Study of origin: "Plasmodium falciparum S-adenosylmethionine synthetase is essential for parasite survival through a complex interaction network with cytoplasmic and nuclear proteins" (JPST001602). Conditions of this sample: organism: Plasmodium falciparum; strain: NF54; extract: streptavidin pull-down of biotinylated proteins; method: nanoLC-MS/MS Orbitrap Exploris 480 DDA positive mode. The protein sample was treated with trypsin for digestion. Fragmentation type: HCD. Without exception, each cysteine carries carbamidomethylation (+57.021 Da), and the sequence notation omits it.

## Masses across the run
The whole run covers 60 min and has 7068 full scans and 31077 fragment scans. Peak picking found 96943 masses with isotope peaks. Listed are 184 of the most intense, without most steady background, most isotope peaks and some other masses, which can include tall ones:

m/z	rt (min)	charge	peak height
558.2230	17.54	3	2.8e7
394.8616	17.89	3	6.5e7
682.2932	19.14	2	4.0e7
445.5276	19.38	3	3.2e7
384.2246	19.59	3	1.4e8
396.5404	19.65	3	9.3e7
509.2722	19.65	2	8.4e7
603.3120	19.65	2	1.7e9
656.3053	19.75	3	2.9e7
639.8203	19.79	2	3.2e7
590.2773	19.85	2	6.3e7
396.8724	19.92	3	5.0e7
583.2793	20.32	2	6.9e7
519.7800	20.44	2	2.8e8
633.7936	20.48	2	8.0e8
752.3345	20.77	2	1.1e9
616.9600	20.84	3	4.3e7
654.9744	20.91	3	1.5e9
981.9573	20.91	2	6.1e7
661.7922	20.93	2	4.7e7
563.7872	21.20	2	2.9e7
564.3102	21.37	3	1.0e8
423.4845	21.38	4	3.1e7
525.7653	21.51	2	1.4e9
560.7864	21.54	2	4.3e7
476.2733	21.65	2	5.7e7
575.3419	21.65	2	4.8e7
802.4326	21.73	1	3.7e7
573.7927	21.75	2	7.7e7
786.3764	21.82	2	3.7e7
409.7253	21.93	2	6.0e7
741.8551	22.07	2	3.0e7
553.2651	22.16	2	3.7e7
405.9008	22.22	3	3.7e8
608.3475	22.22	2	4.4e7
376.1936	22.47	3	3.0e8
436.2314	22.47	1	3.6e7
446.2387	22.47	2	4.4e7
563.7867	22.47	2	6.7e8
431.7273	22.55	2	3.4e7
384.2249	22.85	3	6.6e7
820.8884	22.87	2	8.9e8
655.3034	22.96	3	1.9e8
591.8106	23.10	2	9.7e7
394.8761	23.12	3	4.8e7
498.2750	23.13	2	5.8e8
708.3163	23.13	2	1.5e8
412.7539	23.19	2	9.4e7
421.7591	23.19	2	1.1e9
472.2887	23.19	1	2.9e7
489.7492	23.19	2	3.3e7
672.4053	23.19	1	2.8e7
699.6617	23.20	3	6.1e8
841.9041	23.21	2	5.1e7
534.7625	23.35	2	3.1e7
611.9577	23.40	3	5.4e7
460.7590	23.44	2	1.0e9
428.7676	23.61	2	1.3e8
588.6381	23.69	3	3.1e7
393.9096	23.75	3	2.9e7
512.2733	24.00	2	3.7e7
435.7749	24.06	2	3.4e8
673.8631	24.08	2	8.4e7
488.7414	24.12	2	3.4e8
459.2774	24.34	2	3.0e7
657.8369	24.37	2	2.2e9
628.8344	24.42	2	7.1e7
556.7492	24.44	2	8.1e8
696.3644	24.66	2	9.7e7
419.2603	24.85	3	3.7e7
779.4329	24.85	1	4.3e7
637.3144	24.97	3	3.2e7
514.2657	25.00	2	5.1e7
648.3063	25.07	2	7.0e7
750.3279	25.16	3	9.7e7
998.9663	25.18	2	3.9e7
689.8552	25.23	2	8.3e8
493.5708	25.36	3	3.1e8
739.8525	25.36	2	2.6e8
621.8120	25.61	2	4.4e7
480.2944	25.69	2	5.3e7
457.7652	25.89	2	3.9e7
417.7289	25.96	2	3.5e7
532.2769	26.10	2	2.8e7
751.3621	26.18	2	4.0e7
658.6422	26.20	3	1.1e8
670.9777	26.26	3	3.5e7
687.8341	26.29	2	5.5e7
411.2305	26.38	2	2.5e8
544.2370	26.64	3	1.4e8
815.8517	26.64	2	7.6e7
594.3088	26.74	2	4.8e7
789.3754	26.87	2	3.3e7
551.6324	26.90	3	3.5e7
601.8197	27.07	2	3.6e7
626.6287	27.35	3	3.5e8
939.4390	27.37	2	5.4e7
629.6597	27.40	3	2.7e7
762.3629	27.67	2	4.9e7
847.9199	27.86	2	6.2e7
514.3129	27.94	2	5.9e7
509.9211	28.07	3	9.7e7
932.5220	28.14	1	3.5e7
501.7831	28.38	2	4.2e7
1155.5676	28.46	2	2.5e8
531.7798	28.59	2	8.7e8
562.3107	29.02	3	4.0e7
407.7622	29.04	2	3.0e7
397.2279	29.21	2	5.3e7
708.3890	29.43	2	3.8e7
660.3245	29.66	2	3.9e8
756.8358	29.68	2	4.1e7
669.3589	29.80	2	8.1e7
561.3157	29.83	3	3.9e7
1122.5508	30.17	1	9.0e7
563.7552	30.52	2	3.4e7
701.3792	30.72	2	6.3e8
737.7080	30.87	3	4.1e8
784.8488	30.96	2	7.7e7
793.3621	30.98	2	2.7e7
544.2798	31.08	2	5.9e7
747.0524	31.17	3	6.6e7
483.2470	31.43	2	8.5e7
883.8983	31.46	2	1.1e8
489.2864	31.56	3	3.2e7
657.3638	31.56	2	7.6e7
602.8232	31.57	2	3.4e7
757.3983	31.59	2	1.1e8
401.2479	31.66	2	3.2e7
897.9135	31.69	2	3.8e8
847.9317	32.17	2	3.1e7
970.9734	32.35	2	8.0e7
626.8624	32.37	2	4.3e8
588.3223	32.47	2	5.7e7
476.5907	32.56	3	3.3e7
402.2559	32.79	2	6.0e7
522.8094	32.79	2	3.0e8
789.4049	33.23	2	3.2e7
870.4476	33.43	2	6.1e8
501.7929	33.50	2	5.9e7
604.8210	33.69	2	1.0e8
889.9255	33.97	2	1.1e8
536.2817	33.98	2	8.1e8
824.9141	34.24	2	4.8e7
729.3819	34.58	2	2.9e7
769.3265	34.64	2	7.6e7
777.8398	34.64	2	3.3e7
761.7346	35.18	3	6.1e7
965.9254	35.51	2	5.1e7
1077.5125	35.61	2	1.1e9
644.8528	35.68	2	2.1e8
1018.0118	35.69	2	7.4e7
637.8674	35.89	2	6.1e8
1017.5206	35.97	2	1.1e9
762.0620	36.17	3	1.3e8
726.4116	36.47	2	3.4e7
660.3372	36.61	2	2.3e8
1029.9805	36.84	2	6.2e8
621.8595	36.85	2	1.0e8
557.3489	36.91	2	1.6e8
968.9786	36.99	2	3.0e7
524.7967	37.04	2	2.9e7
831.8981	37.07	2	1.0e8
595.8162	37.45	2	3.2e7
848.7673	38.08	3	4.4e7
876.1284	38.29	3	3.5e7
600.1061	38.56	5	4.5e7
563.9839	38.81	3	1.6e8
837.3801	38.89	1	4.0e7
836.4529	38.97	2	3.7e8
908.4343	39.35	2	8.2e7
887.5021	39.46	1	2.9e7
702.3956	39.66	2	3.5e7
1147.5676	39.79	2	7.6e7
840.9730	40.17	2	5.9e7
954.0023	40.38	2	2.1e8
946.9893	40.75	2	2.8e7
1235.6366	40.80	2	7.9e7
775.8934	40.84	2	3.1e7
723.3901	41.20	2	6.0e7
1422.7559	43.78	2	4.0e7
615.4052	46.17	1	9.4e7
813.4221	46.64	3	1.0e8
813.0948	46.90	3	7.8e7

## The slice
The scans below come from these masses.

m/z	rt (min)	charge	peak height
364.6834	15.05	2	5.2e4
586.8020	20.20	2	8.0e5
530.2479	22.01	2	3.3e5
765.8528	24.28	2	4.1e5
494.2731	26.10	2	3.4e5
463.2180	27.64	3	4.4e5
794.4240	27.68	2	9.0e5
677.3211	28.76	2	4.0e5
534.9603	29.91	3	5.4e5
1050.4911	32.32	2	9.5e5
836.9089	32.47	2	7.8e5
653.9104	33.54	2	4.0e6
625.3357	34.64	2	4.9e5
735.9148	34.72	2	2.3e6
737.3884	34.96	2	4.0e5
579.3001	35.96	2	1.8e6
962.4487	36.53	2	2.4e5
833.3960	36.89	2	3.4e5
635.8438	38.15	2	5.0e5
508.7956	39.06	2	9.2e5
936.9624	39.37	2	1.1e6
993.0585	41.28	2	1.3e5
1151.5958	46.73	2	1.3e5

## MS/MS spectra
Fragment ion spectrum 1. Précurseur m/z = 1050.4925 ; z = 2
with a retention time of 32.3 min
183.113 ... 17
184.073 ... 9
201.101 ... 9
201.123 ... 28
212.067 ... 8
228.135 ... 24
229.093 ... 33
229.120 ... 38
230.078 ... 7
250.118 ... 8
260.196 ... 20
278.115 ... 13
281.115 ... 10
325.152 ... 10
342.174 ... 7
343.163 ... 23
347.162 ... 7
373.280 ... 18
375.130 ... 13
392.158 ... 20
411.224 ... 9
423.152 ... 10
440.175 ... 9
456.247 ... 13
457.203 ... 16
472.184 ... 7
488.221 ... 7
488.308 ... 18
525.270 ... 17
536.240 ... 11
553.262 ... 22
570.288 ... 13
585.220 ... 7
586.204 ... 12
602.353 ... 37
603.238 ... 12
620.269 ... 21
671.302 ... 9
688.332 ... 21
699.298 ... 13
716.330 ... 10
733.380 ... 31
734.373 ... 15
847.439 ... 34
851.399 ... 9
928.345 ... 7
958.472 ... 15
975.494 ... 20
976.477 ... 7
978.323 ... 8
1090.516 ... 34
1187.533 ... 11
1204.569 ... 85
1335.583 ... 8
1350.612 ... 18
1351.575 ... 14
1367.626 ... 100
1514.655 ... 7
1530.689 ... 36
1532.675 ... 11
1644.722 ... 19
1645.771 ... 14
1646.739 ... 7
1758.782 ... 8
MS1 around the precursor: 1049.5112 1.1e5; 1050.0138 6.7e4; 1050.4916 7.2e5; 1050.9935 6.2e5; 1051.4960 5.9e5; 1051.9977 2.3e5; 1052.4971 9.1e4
Interpreted peaks:
y11 1367.626
y10 1204.569
b2 229.120
y5 602.353
y12 1530.689
y7 847.439
y9 1090.516
internal-NN 229.093
y6 733.380
a2 201.123
internal-IN 228.135
internal-DIN 343.163
b5-NH3 553.262
y2 260.196
y8 975.494
internal-NNY 392.158
y13 1644.722
y4 488.308
y3 373.280
y11-NH3 1350.612
internal-DINN 457.203
y8-NH3 958.472
internal-NY 278.115
b4 456.247
b5 570.288
y10-NH3 1187.533
b6-NH3 716.330
internal-NY-CO 250.118
y14 1758.782
internal-INN 342.174
internal-ND 230.078
Potential peptides:
1. IDINNYYNDQNMNDLIK: almost certain

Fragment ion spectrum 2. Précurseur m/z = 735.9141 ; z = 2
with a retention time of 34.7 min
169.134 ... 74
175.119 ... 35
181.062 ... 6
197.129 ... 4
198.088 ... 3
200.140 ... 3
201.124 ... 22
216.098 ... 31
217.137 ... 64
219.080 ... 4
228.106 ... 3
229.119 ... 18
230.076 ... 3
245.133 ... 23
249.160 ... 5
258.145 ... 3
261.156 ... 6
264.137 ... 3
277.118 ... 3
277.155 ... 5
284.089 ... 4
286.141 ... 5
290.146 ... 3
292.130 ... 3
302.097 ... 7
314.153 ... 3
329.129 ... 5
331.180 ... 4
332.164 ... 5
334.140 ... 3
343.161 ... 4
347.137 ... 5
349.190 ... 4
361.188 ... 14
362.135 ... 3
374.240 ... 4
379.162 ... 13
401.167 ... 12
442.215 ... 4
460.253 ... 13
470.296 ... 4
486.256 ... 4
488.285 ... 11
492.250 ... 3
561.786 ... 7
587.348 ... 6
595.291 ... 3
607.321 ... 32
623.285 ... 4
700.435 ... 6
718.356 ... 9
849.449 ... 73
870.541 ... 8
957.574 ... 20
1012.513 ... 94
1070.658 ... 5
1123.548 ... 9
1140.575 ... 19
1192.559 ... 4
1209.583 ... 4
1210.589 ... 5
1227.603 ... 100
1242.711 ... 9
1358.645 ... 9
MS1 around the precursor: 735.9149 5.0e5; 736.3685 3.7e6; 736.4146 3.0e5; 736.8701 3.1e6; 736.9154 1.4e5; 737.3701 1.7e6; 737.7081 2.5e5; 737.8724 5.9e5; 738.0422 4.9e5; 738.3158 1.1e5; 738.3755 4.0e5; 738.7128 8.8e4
Interpreted peaks:
a2 201.124
y9 957.574
b2 229.119
b4 401.167
y4 488.285
y12 1242.711
y8 870.541
y2 261.156
y6 700.435
y5 587.348
b3 286.141
y10 1070.658
y3 374.240
a3 258.145
Potential peptides:
1. VEGDISGLLVNINK: almost certain
Likely co-fragmented peptide: LMSQYIEFVADR (2+), giving y1 175.119, b2 245.133, y2 290.146, b3 332.164, y4 460.253, y5 607.321, b5 623.285, y7 849.449, y8 1012.513, y9 1140.575, y10 1227.603, y11 1358.645

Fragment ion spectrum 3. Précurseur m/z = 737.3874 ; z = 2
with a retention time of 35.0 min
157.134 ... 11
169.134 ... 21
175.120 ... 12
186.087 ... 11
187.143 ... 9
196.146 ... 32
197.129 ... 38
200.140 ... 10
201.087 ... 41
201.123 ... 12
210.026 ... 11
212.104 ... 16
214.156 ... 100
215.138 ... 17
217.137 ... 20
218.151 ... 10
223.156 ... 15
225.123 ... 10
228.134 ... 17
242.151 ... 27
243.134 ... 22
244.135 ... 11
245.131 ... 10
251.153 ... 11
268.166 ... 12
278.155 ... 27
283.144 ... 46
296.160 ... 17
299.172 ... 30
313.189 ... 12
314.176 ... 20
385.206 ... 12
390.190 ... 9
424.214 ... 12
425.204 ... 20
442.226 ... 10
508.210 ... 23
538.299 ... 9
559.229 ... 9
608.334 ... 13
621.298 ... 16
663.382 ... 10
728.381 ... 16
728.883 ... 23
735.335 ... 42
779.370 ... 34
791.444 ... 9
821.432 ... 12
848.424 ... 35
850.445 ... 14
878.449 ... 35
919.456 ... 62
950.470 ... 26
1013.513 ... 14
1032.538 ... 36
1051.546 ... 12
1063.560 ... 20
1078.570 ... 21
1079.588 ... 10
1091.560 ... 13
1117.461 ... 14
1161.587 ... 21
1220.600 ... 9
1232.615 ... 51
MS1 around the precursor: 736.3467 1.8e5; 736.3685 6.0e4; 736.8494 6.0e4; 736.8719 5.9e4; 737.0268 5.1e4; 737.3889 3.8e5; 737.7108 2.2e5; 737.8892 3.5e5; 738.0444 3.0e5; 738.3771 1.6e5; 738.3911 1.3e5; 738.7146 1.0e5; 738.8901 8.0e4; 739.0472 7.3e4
Interpreted peaks:
a2 214.156
y8 919.456
y11 1232.615
y6 735.335
internal-AE 201.087
y9 1032.538
y7 848.424
internal-AIN 299.172
y2 278.155
b2 242.151
precursor-NH3^2+ 728.883
y4 508.210
internal-EI 243.134
y10 1161.587
b4-NH3 425.204
b10-H2O 1063.560
b3-NH3 296.160
internal-IN 228.134
internal-EI-CO 215.138
precursor-H2O^2+ 728.381
y5 621.298
b6-H2O 608.334
b3 313.189
b4-H2O 424.214
b4 442.226
b2-NH3 225.123
internal-IN-CO 200.140
Potential peptides:
1. QIAEIAINLDDMK: almost certain

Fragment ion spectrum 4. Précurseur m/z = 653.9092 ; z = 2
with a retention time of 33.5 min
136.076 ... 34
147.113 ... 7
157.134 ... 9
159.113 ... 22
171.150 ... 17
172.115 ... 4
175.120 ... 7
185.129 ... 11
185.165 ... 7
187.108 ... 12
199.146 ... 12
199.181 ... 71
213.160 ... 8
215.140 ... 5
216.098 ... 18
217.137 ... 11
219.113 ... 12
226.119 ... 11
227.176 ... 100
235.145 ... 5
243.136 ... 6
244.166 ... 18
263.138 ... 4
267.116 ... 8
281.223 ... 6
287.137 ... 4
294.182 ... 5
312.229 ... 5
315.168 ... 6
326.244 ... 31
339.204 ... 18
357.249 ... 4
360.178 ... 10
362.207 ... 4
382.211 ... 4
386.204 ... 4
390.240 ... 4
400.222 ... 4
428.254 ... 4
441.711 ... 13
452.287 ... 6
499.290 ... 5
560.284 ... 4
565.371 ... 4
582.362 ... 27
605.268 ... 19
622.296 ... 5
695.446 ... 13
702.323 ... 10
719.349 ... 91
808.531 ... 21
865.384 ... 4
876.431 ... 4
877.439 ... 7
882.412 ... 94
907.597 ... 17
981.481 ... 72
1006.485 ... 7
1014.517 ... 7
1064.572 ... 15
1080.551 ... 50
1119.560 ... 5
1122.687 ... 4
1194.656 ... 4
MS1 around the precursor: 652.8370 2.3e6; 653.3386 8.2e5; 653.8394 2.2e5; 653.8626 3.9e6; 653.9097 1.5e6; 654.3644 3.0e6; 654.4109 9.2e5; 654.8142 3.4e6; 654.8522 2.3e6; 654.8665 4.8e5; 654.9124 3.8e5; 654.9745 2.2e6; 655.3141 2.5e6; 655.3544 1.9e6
Interpreted peaks:
y5 582.362
y7 808.531
y2 244.166
y8 907.597
y6 695.446
b2 185.129
a2 157.134
y1 147.113
b5 499.290
b4 400.222
y3 357.249
b4-H2O 382.211
y10 1122.687
Potential peptides:
1. LASQVILPQIPK: highly likely

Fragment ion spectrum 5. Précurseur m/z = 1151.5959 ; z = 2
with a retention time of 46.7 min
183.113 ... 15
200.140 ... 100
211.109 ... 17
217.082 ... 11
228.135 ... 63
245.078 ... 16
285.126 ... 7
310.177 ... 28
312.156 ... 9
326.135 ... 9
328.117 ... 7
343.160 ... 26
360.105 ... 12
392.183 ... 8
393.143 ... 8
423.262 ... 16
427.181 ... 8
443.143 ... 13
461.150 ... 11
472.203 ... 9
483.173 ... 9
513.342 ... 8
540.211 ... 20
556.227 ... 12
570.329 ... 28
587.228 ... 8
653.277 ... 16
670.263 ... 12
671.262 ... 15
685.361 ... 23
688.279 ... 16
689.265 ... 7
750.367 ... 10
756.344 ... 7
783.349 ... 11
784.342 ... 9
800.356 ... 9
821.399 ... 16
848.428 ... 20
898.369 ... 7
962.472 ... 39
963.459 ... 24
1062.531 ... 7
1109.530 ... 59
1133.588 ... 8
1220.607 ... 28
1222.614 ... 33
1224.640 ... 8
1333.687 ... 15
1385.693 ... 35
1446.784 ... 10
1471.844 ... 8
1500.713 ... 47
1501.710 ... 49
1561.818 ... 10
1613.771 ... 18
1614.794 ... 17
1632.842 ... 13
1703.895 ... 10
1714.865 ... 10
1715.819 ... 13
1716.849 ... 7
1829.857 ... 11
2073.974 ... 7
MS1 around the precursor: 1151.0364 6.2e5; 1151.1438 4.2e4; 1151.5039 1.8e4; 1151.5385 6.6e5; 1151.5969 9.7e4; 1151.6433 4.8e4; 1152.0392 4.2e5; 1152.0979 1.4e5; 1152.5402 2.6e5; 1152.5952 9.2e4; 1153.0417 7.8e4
Interpreted peaks:
y2-H2O 200.140
b12-H2O 1222.614
y12 1220.607
y8 821.399
y13 1333.687
y16 1632.842
y17 1703.895
y7 750.367
y15 1561.818
y14 1446.784
y11 1133.588
y10 1062.531
Potential peptides:
1. IEENLAADLISALQASTNETAK: highly likely
Likely co-fragmented peptide: NLDEDTLDYLFNYDFLYK (2+), giving b2 228.135, y2 310.177, b3 343.160, y3 423.262, b4 472.203, y4 570.329, b5 587.228, y5 685.361, b6 688.279, y8 1109.530, y11 1500.713, y14 1829.857

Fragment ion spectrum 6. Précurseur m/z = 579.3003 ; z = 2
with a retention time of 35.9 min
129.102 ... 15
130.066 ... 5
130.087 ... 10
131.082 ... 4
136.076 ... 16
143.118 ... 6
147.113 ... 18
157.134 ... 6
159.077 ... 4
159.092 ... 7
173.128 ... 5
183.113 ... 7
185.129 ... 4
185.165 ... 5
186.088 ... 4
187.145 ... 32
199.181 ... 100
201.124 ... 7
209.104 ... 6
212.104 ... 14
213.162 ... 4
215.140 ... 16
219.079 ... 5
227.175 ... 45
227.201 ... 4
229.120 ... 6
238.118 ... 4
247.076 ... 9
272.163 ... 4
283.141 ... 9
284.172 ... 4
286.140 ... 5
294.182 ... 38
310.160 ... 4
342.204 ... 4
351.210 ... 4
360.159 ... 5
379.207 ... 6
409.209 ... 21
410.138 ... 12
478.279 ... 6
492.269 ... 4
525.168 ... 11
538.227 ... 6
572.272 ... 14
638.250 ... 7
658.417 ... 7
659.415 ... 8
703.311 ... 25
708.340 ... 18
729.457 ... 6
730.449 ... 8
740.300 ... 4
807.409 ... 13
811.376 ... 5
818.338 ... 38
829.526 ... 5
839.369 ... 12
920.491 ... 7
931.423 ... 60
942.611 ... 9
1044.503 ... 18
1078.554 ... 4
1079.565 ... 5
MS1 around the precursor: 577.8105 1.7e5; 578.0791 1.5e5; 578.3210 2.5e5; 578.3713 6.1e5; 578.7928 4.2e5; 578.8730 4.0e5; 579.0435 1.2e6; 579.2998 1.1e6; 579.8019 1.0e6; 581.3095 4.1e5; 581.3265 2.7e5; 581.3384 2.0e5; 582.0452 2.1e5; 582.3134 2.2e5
Interpreted peaks:
a2 199.181
y7 931.423
b2 227.175
y6 818.338
y2 294.182
y5 703.311
y3 409.209
y8 1044.503
y1 147.113
Imm-Y 136.076
y1-H2O 129.102
y4 572.272
internal-DMY 410.138
internal-DMYD 525.168
y1-NH3 130.087
internal-DM 247.076
internal-ID-CO 201.124
internal-ID 229.120
internal-IDM 360.159
internal-DM-CO 219.079
internal-LID 342.204
Potential peptides:
1. ILIDMYDFK: almost certain

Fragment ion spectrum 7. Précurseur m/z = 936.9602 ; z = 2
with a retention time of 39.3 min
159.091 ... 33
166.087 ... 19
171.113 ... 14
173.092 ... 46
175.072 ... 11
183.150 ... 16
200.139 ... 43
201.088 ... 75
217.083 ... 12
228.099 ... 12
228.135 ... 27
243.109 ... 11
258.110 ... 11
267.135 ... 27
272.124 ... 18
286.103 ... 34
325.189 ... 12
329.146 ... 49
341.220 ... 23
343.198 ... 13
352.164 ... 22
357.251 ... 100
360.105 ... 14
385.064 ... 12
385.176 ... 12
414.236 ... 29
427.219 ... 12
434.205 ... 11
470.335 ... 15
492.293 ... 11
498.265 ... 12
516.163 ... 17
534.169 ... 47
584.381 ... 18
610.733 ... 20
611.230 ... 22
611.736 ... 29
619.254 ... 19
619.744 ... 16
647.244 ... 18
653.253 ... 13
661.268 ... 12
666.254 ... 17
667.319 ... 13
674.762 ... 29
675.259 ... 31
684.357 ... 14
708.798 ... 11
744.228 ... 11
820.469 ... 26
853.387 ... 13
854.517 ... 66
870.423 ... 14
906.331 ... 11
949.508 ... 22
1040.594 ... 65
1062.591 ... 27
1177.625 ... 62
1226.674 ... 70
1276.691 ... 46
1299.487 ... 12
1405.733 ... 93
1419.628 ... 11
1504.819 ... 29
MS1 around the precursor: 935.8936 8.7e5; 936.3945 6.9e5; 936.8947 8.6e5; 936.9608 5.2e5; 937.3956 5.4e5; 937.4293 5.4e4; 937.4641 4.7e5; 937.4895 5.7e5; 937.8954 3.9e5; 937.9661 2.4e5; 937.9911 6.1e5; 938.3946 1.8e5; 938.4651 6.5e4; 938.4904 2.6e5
Interpreted peaks:
y3 357.251
y10 1226.674
y8 854.517
y9 1040.594
b5 534.169
b3-H2O 286.103
Imm-W 159.091
y5 584.381
b5-H2O 516.163
y4 470.335
internal-EDD 360.105
internal-NIP 325.189
b2 175.072
Potential peptides:
1. SSEDDIWWGNVNIPIK: almost certain
Likely co-fragmented peptide: GNPTVEVDLETNLGIFR (2+), giving y4 492.293, y7 820.469, y10 1177.625, y11 1276.691, y12 1405.733

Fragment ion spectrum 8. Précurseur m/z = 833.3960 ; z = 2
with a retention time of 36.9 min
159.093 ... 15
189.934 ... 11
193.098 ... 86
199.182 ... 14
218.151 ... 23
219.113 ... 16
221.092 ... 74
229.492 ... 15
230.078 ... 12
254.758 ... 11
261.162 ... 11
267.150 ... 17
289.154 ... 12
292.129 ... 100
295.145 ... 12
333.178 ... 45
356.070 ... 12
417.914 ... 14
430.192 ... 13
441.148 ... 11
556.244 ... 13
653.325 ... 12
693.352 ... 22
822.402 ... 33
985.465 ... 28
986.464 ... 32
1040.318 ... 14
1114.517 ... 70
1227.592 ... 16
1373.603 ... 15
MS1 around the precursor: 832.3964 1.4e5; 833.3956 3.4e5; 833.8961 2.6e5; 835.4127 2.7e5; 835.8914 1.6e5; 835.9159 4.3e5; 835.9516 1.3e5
Interpreted peaks:
b3 292.129
a2 193.098
b2 221.092
y9 1114.517
y3 333.178
y7 822.402
y8 13C 986.464
y8 985.465
y2 218.151
y6 693.352
internal-AF 219.113
y10 1227.592
internal-FL 261.162
Potential peptides:
1. GYAFLEYENFVDAK: almost certain

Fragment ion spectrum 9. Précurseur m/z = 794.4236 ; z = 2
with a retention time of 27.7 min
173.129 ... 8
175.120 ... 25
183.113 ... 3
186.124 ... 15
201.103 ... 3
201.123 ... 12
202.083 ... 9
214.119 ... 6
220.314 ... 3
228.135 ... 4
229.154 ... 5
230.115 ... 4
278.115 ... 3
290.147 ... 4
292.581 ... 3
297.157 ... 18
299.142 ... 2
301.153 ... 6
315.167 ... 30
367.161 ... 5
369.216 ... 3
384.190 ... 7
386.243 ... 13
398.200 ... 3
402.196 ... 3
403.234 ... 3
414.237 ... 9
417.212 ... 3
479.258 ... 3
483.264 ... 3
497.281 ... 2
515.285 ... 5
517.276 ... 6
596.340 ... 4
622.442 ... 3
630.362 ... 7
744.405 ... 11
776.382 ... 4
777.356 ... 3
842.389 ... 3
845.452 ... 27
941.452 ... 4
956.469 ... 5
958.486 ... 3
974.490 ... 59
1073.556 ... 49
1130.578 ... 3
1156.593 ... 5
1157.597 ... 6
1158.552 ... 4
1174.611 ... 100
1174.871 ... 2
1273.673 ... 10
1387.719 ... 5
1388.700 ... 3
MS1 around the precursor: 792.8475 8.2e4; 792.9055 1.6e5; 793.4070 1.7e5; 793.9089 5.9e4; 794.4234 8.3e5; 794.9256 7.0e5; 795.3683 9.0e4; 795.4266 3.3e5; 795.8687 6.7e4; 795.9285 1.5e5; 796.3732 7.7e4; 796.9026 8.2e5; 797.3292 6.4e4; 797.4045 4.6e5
Interpreted peaks:
y10 1174.611
y8 974.490
y9 1073.556
b3 315.167
y7 845.452
y1 175.120
b3-H2O 297.157
internal-NV-CO 186.124
a4 386.243
b2 201.123
y6 744.405
y11 1273.673
internal-SN 202.083
b4 414.237
a2 173.129
y5 630.362
y4 517.276
y10-NH3 1157.597
internal-SNV 301.153
internal-NV 214.119
y12 1387.719
y10-H2O 1156.593
b5 515.285
b6-H2O 596.340
y2 290.147
internal-NL 228.135
b9-NH3 941.452
b2-H2O 183.113
b9 958.486
y3 403.234
b5-H2O 497.281
Potential peptides:
1. LSNVTVETNLNIDR: almost certain

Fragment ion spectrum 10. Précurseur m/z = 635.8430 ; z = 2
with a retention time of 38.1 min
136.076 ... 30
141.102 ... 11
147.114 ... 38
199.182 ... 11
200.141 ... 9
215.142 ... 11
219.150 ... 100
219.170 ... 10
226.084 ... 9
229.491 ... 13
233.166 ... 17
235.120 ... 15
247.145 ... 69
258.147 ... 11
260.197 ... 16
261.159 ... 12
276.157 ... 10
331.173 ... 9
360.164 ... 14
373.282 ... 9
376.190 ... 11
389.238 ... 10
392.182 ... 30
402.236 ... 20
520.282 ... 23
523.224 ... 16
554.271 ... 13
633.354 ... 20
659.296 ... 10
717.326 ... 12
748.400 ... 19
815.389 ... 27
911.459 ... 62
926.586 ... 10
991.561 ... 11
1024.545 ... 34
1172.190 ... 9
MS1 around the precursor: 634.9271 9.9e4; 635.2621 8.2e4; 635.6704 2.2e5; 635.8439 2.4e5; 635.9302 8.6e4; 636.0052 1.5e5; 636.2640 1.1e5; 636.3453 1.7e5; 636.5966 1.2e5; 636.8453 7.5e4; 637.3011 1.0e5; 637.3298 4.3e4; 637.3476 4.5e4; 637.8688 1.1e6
Interpreted peaks:
a2 219.150
b2 247.145
y7 911.459
y1 147.114
y8 1024.545
internal-IYD 392.182
Imm-Y 136.076
y4 520.282
y6 748.400
internal-FI-CO 233.166
internal-YDIM 523.224
internal-FI 261.159
y2-H2O 258.147
y3 389.238
y2 276.157
Potential peptides:
1. VFIYDIMIEK: almost certain

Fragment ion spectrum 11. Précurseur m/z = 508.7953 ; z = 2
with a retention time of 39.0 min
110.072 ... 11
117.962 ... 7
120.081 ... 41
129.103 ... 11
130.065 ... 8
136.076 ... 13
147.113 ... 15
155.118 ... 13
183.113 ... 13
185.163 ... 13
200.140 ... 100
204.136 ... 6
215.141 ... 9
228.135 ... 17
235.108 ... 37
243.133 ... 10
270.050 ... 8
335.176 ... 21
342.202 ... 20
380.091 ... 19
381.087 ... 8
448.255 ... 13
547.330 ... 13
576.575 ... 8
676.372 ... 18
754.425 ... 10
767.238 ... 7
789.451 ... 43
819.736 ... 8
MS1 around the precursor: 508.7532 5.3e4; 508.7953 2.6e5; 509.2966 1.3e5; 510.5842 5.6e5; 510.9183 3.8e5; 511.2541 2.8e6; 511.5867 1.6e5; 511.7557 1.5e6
Interpreted peaks:
a2 200.140
y7 789.451
y3 335.176
internal-IEV 342.202
y6 676.372
b2 228.135
y1 147.113
y4 448.255
y5 547.330
y1-H2O 129.103
internal-IE 243.133
internal-IE-CO 215.141
y2 204.136
Potential peptides:
1. NIIEVLMGK: almost certain

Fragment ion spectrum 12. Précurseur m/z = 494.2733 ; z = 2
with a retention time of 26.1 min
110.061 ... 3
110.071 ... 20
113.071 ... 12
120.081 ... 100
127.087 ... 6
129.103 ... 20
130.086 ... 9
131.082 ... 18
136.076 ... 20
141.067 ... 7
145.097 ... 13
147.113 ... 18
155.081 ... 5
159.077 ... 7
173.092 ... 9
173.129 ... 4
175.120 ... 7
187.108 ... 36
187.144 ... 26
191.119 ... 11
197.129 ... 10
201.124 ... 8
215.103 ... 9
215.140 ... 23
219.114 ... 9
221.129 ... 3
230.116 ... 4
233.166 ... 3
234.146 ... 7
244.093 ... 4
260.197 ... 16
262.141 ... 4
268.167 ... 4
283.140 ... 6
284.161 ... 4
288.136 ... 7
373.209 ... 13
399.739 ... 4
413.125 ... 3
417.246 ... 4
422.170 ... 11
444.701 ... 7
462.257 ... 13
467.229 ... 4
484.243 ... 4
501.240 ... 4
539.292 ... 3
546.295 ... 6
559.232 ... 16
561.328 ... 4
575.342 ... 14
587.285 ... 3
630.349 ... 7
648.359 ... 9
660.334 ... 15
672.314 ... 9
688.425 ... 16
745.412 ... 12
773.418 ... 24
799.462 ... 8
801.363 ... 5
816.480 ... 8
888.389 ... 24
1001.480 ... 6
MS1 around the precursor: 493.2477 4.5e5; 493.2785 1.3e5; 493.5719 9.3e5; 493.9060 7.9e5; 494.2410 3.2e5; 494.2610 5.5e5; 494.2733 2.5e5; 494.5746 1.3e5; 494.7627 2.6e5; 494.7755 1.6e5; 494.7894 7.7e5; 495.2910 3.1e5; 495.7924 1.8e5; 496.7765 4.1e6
Interpreted peaks:
a2 215.140
y1-H2O 129.103
y1 147.113
y7^2+ 373.209
y4 462.257
y7 745.412
y1-NH3 130.086
y6 648.359
y6-H2O 630.349
y2 262.141
y5 561.328
Potential peptides:
1. ELPSVLSDK: almost certain
Likely co-fragmented peptide: GTFATLSELHCDK (3+), giving b2 159.077, y3 422.170, y4 559.232, y5 672.314, y6 801.363, y7 888.389, y8 1001.480

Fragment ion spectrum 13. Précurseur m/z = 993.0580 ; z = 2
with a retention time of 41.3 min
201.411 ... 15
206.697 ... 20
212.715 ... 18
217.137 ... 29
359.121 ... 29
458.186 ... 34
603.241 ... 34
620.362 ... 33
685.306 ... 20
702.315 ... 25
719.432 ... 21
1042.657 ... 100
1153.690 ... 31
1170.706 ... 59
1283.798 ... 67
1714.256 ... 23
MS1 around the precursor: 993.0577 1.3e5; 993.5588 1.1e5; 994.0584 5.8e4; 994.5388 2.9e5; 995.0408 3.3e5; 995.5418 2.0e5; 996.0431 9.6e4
Interpreted peaks:
y10 1042.657
y12 1283.798
y11 1170.706
b5 603.241
internal-DENV 458.186
y6 620.362
y11-NH3 1153.690
a2 217.137
internal-DEN 359.121
b6 702.315
y7 719.432
Potential peptides:
1. MIDENVIQPLLVTSTAIK: highly likely

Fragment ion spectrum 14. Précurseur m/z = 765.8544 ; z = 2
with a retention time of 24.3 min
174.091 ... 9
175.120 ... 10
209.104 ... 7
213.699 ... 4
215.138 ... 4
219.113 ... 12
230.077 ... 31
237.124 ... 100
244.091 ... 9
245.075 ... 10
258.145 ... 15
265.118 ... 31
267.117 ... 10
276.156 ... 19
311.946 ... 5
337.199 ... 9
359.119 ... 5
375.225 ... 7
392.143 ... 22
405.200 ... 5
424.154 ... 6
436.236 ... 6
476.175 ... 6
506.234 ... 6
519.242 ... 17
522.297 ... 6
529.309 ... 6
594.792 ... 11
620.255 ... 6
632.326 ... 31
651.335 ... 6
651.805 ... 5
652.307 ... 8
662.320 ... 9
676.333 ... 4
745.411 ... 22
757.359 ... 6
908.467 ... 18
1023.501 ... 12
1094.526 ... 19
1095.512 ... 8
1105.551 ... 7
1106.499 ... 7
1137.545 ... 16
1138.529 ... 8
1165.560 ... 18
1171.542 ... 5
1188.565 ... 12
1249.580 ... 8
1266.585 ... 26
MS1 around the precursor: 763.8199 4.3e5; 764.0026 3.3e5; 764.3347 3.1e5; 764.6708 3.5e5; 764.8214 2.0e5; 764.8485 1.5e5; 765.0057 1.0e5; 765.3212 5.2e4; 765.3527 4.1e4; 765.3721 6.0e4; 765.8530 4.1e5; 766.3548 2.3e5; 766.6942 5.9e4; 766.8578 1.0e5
Interpreted peaks:
a2 237.124
b2 265.118
internal-ND 230.077
y5 632.326
y10 1266.585
y6 745.411
y2 276.156
y7 908.467
y4 519.242
y9 1137.545
y2-H2O 258.145
y8 1023.501
internal-EN 244.091
internal-END 359.119
y3 405.200
Potential peptides:
1. TYENDYILNEEK: almost certain

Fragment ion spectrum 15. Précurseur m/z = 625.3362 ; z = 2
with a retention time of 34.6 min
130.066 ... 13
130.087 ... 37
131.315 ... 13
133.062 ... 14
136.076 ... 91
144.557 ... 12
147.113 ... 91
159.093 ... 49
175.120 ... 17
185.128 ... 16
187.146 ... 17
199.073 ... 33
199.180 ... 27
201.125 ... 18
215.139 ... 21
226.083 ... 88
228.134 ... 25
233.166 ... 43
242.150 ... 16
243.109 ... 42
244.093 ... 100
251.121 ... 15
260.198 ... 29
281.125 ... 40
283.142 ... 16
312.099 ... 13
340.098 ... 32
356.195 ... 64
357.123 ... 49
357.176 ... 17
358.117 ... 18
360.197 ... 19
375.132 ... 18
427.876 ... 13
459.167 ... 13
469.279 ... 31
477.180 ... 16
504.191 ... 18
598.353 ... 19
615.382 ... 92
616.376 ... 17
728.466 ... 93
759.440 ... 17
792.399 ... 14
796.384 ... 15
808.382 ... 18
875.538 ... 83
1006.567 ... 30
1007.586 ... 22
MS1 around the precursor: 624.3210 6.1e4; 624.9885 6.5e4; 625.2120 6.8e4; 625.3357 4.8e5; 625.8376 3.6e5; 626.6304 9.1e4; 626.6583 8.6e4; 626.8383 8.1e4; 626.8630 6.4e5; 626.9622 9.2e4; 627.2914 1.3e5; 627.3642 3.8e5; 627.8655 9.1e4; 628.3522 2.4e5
Interpreted peaks:
b2 244.093
y6 728.466
y5 615.382
y1 147.113
b2-H2O 226.083
y7 875.538
internal-INQ 356.195
b3-H2O 357.123
internal-NQ 243.109
y1-NH3 130.087
internal-INQI 469.279
y8 1006.567
y2 260.198
internal-IN 228.134
y5-NH3 598.353
b3 375.132
b4-H2O 504.191
internal-QI 242.150
Potential peptides:
1. ENMFINQIIK: almost certain

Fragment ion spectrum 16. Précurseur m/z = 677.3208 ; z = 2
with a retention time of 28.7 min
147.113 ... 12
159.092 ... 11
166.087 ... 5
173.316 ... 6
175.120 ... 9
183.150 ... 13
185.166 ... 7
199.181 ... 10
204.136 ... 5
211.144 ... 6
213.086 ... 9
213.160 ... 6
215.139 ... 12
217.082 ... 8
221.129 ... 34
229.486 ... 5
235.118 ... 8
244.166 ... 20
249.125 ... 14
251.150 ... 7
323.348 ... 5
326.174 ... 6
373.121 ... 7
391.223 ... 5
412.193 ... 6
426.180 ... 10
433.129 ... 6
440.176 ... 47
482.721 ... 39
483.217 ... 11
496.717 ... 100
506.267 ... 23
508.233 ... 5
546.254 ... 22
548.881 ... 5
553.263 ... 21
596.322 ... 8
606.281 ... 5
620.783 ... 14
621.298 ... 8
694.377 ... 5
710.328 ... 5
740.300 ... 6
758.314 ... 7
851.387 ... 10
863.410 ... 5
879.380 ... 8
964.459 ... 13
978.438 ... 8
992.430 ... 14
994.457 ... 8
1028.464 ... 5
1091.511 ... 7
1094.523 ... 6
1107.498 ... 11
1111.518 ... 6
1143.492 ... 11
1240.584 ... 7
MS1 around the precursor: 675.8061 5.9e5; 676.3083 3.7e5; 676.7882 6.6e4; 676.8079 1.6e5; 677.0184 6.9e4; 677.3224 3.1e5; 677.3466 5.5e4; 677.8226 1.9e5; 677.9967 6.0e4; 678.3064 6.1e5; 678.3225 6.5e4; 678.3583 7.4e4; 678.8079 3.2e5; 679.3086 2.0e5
Interpreted peaks:
b9^2+ 496.717
b10^2+ 553.263
b9 992.430
y2 249.125
y11^2+ 620.783
a2 183.150
y10 1143.492
y5 596.322
b7 758.314
b7-H2O 740.300
b2 211.144
b3 326.174
y9 1028.464
Potential peptides:
1. LPDCANSPHLVM: almost certain

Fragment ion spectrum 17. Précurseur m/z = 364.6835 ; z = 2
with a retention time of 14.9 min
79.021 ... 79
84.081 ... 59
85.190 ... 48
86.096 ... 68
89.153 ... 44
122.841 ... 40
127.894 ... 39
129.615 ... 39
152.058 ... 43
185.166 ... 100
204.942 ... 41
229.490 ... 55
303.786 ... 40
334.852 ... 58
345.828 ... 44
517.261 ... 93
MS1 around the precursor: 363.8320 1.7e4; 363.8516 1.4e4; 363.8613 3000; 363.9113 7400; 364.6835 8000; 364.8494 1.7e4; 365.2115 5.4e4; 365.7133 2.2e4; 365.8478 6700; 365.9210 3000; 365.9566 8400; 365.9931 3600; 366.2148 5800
Interpreted peaks:
y5 517.261
Imm-K-NH3 84.081
Potential peptides:
1. NPDSPAK: about even

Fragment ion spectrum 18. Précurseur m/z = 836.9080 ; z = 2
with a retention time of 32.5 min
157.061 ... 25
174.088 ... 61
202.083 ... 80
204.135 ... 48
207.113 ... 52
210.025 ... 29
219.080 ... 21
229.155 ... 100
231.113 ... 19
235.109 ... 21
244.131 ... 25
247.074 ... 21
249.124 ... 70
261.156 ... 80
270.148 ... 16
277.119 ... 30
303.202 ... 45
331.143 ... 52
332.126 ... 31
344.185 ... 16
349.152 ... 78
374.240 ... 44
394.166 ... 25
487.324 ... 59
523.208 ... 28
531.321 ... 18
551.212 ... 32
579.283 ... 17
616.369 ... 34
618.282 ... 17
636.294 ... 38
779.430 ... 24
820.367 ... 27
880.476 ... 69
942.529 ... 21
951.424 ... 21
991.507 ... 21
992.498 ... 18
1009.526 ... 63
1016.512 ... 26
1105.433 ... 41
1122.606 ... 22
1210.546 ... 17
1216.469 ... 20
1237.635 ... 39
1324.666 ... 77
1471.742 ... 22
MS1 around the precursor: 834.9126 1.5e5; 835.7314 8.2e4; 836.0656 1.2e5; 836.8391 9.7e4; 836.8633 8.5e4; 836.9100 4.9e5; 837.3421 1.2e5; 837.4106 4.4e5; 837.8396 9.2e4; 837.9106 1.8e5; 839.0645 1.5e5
Interpreted peaks:
y2 261.156
b2 202.083
b3 349.152
y11 1324.666
y7 880.476
y8 1009.526
a2 174.088
y4 487.324
internal-SF-CO 207.113
b3-H2O 331.143
y3 374.240
y10 1237.635
y5 616.369
b5 551.212
b3-NH3 332.126
internal-ETYE 523.208
y2-NH3 244.131
y6 779.430
y9 1122.606
y12 1471.742
internal-SF 235.109
y8-H2O 991.507
y8-NH3 992.498
internal-IET 344.185
Potential peptides:
1. NSFSDIETYELINK: almost certain

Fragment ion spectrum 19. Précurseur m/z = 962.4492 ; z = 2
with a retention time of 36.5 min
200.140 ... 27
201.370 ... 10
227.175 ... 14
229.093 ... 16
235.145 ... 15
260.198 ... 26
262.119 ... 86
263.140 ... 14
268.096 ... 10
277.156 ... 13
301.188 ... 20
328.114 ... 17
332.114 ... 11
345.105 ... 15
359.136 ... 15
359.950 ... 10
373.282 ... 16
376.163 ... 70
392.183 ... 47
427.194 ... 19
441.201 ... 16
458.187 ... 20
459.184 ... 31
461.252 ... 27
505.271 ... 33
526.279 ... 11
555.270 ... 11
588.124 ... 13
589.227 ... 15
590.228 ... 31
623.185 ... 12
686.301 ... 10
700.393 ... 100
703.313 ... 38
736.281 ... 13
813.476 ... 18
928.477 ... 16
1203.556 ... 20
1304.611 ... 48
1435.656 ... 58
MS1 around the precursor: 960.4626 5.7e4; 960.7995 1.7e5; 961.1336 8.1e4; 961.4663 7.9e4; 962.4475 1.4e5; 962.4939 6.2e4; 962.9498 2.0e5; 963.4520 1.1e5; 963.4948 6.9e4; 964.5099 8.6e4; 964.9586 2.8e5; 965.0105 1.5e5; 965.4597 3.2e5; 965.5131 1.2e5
Interpreted peaks:
y6 700.393
b2 262.119
b3 376.163
y12 1435.656
y11 1304.611
y2 260.198
y10 1203.556
y7 813.476
internal-PDD 328.114
y3 373.282
internal-NN 229.093
internal-DDIP 441.201
b3-NH3 359.136
internal-IL 227.175
Potential peptides:
1. FNNIMTCDDIPDDILK: almost certain

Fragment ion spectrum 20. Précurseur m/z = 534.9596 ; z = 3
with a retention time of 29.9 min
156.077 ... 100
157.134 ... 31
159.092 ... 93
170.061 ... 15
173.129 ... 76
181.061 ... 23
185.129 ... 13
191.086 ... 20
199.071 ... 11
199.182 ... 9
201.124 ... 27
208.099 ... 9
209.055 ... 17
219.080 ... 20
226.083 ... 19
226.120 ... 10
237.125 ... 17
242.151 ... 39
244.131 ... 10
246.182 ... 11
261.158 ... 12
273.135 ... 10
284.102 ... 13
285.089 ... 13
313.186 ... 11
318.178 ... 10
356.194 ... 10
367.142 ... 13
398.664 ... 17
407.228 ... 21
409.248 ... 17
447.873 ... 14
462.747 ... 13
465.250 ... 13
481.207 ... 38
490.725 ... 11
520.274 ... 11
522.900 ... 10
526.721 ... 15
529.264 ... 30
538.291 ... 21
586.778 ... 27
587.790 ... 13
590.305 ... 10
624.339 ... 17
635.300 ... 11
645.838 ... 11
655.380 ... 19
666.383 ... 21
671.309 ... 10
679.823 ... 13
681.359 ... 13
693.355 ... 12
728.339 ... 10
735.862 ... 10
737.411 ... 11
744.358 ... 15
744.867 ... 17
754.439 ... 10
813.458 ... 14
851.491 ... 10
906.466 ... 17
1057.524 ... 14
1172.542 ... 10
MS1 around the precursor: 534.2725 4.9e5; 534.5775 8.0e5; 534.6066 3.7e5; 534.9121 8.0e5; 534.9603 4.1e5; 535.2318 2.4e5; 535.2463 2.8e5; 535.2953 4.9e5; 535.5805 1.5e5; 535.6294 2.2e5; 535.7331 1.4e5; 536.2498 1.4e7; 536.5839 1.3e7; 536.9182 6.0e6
Interpreted peaks:
y1 156.077
b2 242.151
y6 655.380
b4-NH3 409.248
b12^2+ 624.339
y13^2+ 681.359
y12^2+ 645.838
b3 313.186
y3 356.194
y7 754.439
Potential peptides:
1. LQALDGNHVSLVSLH: more likely than not

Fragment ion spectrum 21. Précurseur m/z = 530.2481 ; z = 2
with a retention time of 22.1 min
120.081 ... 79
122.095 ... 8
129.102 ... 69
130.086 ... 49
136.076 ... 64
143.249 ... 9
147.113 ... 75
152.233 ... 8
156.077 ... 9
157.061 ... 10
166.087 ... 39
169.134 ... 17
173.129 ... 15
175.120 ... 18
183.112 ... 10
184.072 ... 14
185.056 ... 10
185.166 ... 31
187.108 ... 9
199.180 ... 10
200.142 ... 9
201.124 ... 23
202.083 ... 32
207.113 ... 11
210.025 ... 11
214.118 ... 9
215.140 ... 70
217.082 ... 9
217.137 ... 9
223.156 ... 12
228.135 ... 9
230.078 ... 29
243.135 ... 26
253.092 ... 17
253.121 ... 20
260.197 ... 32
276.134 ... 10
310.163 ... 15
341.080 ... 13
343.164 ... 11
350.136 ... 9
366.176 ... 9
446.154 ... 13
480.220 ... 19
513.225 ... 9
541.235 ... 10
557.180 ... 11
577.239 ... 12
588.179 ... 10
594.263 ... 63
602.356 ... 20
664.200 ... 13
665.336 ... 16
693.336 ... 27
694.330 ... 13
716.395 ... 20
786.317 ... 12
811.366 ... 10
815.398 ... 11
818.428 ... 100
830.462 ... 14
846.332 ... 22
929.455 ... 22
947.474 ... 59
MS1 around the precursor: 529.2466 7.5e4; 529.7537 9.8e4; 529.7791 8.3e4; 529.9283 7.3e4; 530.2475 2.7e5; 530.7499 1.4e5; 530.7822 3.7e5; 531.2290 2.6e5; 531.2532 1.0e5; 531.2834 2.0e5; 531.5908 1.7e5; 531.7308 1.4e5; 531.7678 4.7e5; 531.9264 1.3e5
Interpreted peaks:
Imm-F 120.081
b5 594.263
y1 166.087
b6 693.336
y2 253.121
b4 480.220
b2 253.092
a6 665.336
b5-NH3 577.239
internal-DLN 343.164
y3-NH3 350.136
b3 366.176
Potential peptides:
1. HDLNNVNSF: almost certain

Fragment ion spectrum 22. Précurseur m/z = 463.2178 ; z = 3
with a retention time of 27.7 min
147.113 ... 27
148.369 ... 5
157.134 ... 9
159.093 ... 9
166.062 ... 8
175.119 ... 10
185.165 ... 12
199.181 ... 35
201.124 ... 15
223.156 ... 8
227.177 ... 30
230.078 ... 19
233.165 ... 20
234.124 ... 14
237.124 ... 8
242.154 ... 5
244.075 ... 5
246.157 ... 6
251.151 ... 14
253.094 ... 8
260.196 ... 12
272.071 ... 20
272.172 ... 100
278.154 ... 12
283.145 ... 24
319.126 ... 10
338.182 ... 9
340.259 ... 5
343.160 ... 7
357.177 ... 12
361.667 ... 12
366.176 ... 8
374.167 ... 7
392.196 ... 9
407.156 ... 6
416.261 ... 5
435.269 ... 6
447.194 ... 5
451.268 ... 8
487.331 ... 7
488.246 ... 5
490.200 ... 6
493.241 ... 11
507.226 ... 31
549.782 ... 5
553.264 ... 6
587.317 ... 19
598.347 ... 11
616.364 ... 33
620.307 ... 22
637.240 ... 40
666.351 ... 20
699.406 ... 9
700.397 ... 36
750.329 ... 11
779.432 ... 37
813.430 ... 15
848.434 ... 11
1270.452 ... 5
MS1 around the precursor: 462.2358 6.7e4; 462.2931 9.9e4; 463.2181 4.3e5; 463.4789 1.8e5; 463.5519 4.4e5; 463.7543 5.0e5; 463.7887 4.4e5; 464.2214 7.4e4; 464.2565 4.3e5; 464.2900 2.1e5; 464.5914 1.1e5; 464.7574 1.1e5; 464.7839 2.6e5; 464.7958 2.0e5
Interpreted peaks:
b5-H2O 637.240
y4 507.226
y1 147.113
y5 620.307
b2-H2O 272.071
y2 278.154
y7 848.434
y8^2+ 493.241
b6-H2O 750.329
b5-H2O^2+ 319.126
y3 392.196
internal-LHD 366.176
internal-IDN 343.160
y4-NH3 490.200
y9^2+ 549.782
Potential peptides:
1. ECLHDIIDNMK: almost certain

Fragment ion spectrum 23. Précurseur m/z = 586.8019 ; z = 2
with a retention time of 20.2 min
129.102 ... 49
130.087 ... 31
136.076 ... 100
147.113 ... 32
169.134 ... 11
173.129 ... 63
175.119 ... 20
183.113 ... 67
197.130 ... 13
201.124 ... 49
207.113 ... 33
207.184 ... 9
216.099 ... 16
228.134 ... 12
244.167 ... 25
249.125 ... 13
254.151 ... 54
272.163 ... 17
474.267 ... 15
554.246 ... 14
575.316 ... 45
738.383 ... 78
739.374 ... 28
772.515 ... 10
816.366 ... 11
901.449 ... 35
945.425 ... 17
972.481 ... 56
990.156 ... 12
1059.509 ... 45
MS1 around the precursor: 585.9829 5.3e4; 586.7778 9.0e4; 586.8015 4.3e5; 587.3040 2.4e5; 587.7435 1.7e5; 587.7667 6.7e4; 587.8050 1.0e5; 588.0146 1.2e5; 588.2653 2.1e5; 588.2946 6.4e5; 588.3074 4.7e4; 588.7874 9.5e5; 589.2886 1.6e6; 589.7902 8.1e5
Interpreted peaks:
Imm-Y 136.076
y6 738.383
b2-H2O 183.113
a2 173.129
y8 972.481
b3-H2O 254.151
b2 201.124
y1-H2O 129.102
y9 1059.509
y5 575.316
y7 901.449
y1 147.113
y1-NH3 130.087
a3 244.167
b3 272.163
internal-TN 216.099
y4 474.267
Potential peptides:
1. LSAYYTNNVK: almost certain

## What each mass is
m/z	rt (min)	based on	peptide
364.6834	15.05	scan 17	NPDSPAK (uncertain)
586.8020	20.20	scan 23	LSAYYTNNVK
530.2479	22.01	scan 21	HDLNNVNSF
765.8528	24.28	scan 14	TYENDYILNEEK
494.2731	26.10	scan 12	ELPSVLSDK
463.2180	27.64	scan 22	ECLHDIIDNMK
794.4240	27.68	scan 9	LSNVTVETNLNIDR
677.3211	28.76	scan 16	LPDCANSPHLVM
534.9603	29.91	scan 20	LQALDGNHVSLVSLH (uncertain)
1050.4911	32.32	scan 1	IDINNYYNDQNMNDLIK
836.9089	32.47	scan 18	NSFSDIETYELINK
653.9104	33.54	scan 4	LASQVILPQIPK
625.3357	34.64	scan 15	ENMFINQIIK
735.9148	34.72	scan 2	VEGDISGLLVNINK
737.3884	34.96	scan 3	QIAEIAINLDDMK
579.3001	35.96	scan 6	ILIDMYDFK
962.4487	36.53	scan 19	FNNIMTCDDIPDDILK
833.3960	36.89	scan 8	GYAFLEYENFVDAK
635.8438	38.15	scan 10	VFIYDIMIEK
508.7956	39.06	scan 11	NIIEVLMGK
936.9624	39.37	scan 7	SSEDDIWWGNVNIPIK
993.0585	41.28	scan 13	MIDENVIQPLLVTSTAIK
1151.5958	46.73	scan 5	IEENLAADLISALQASTNETAK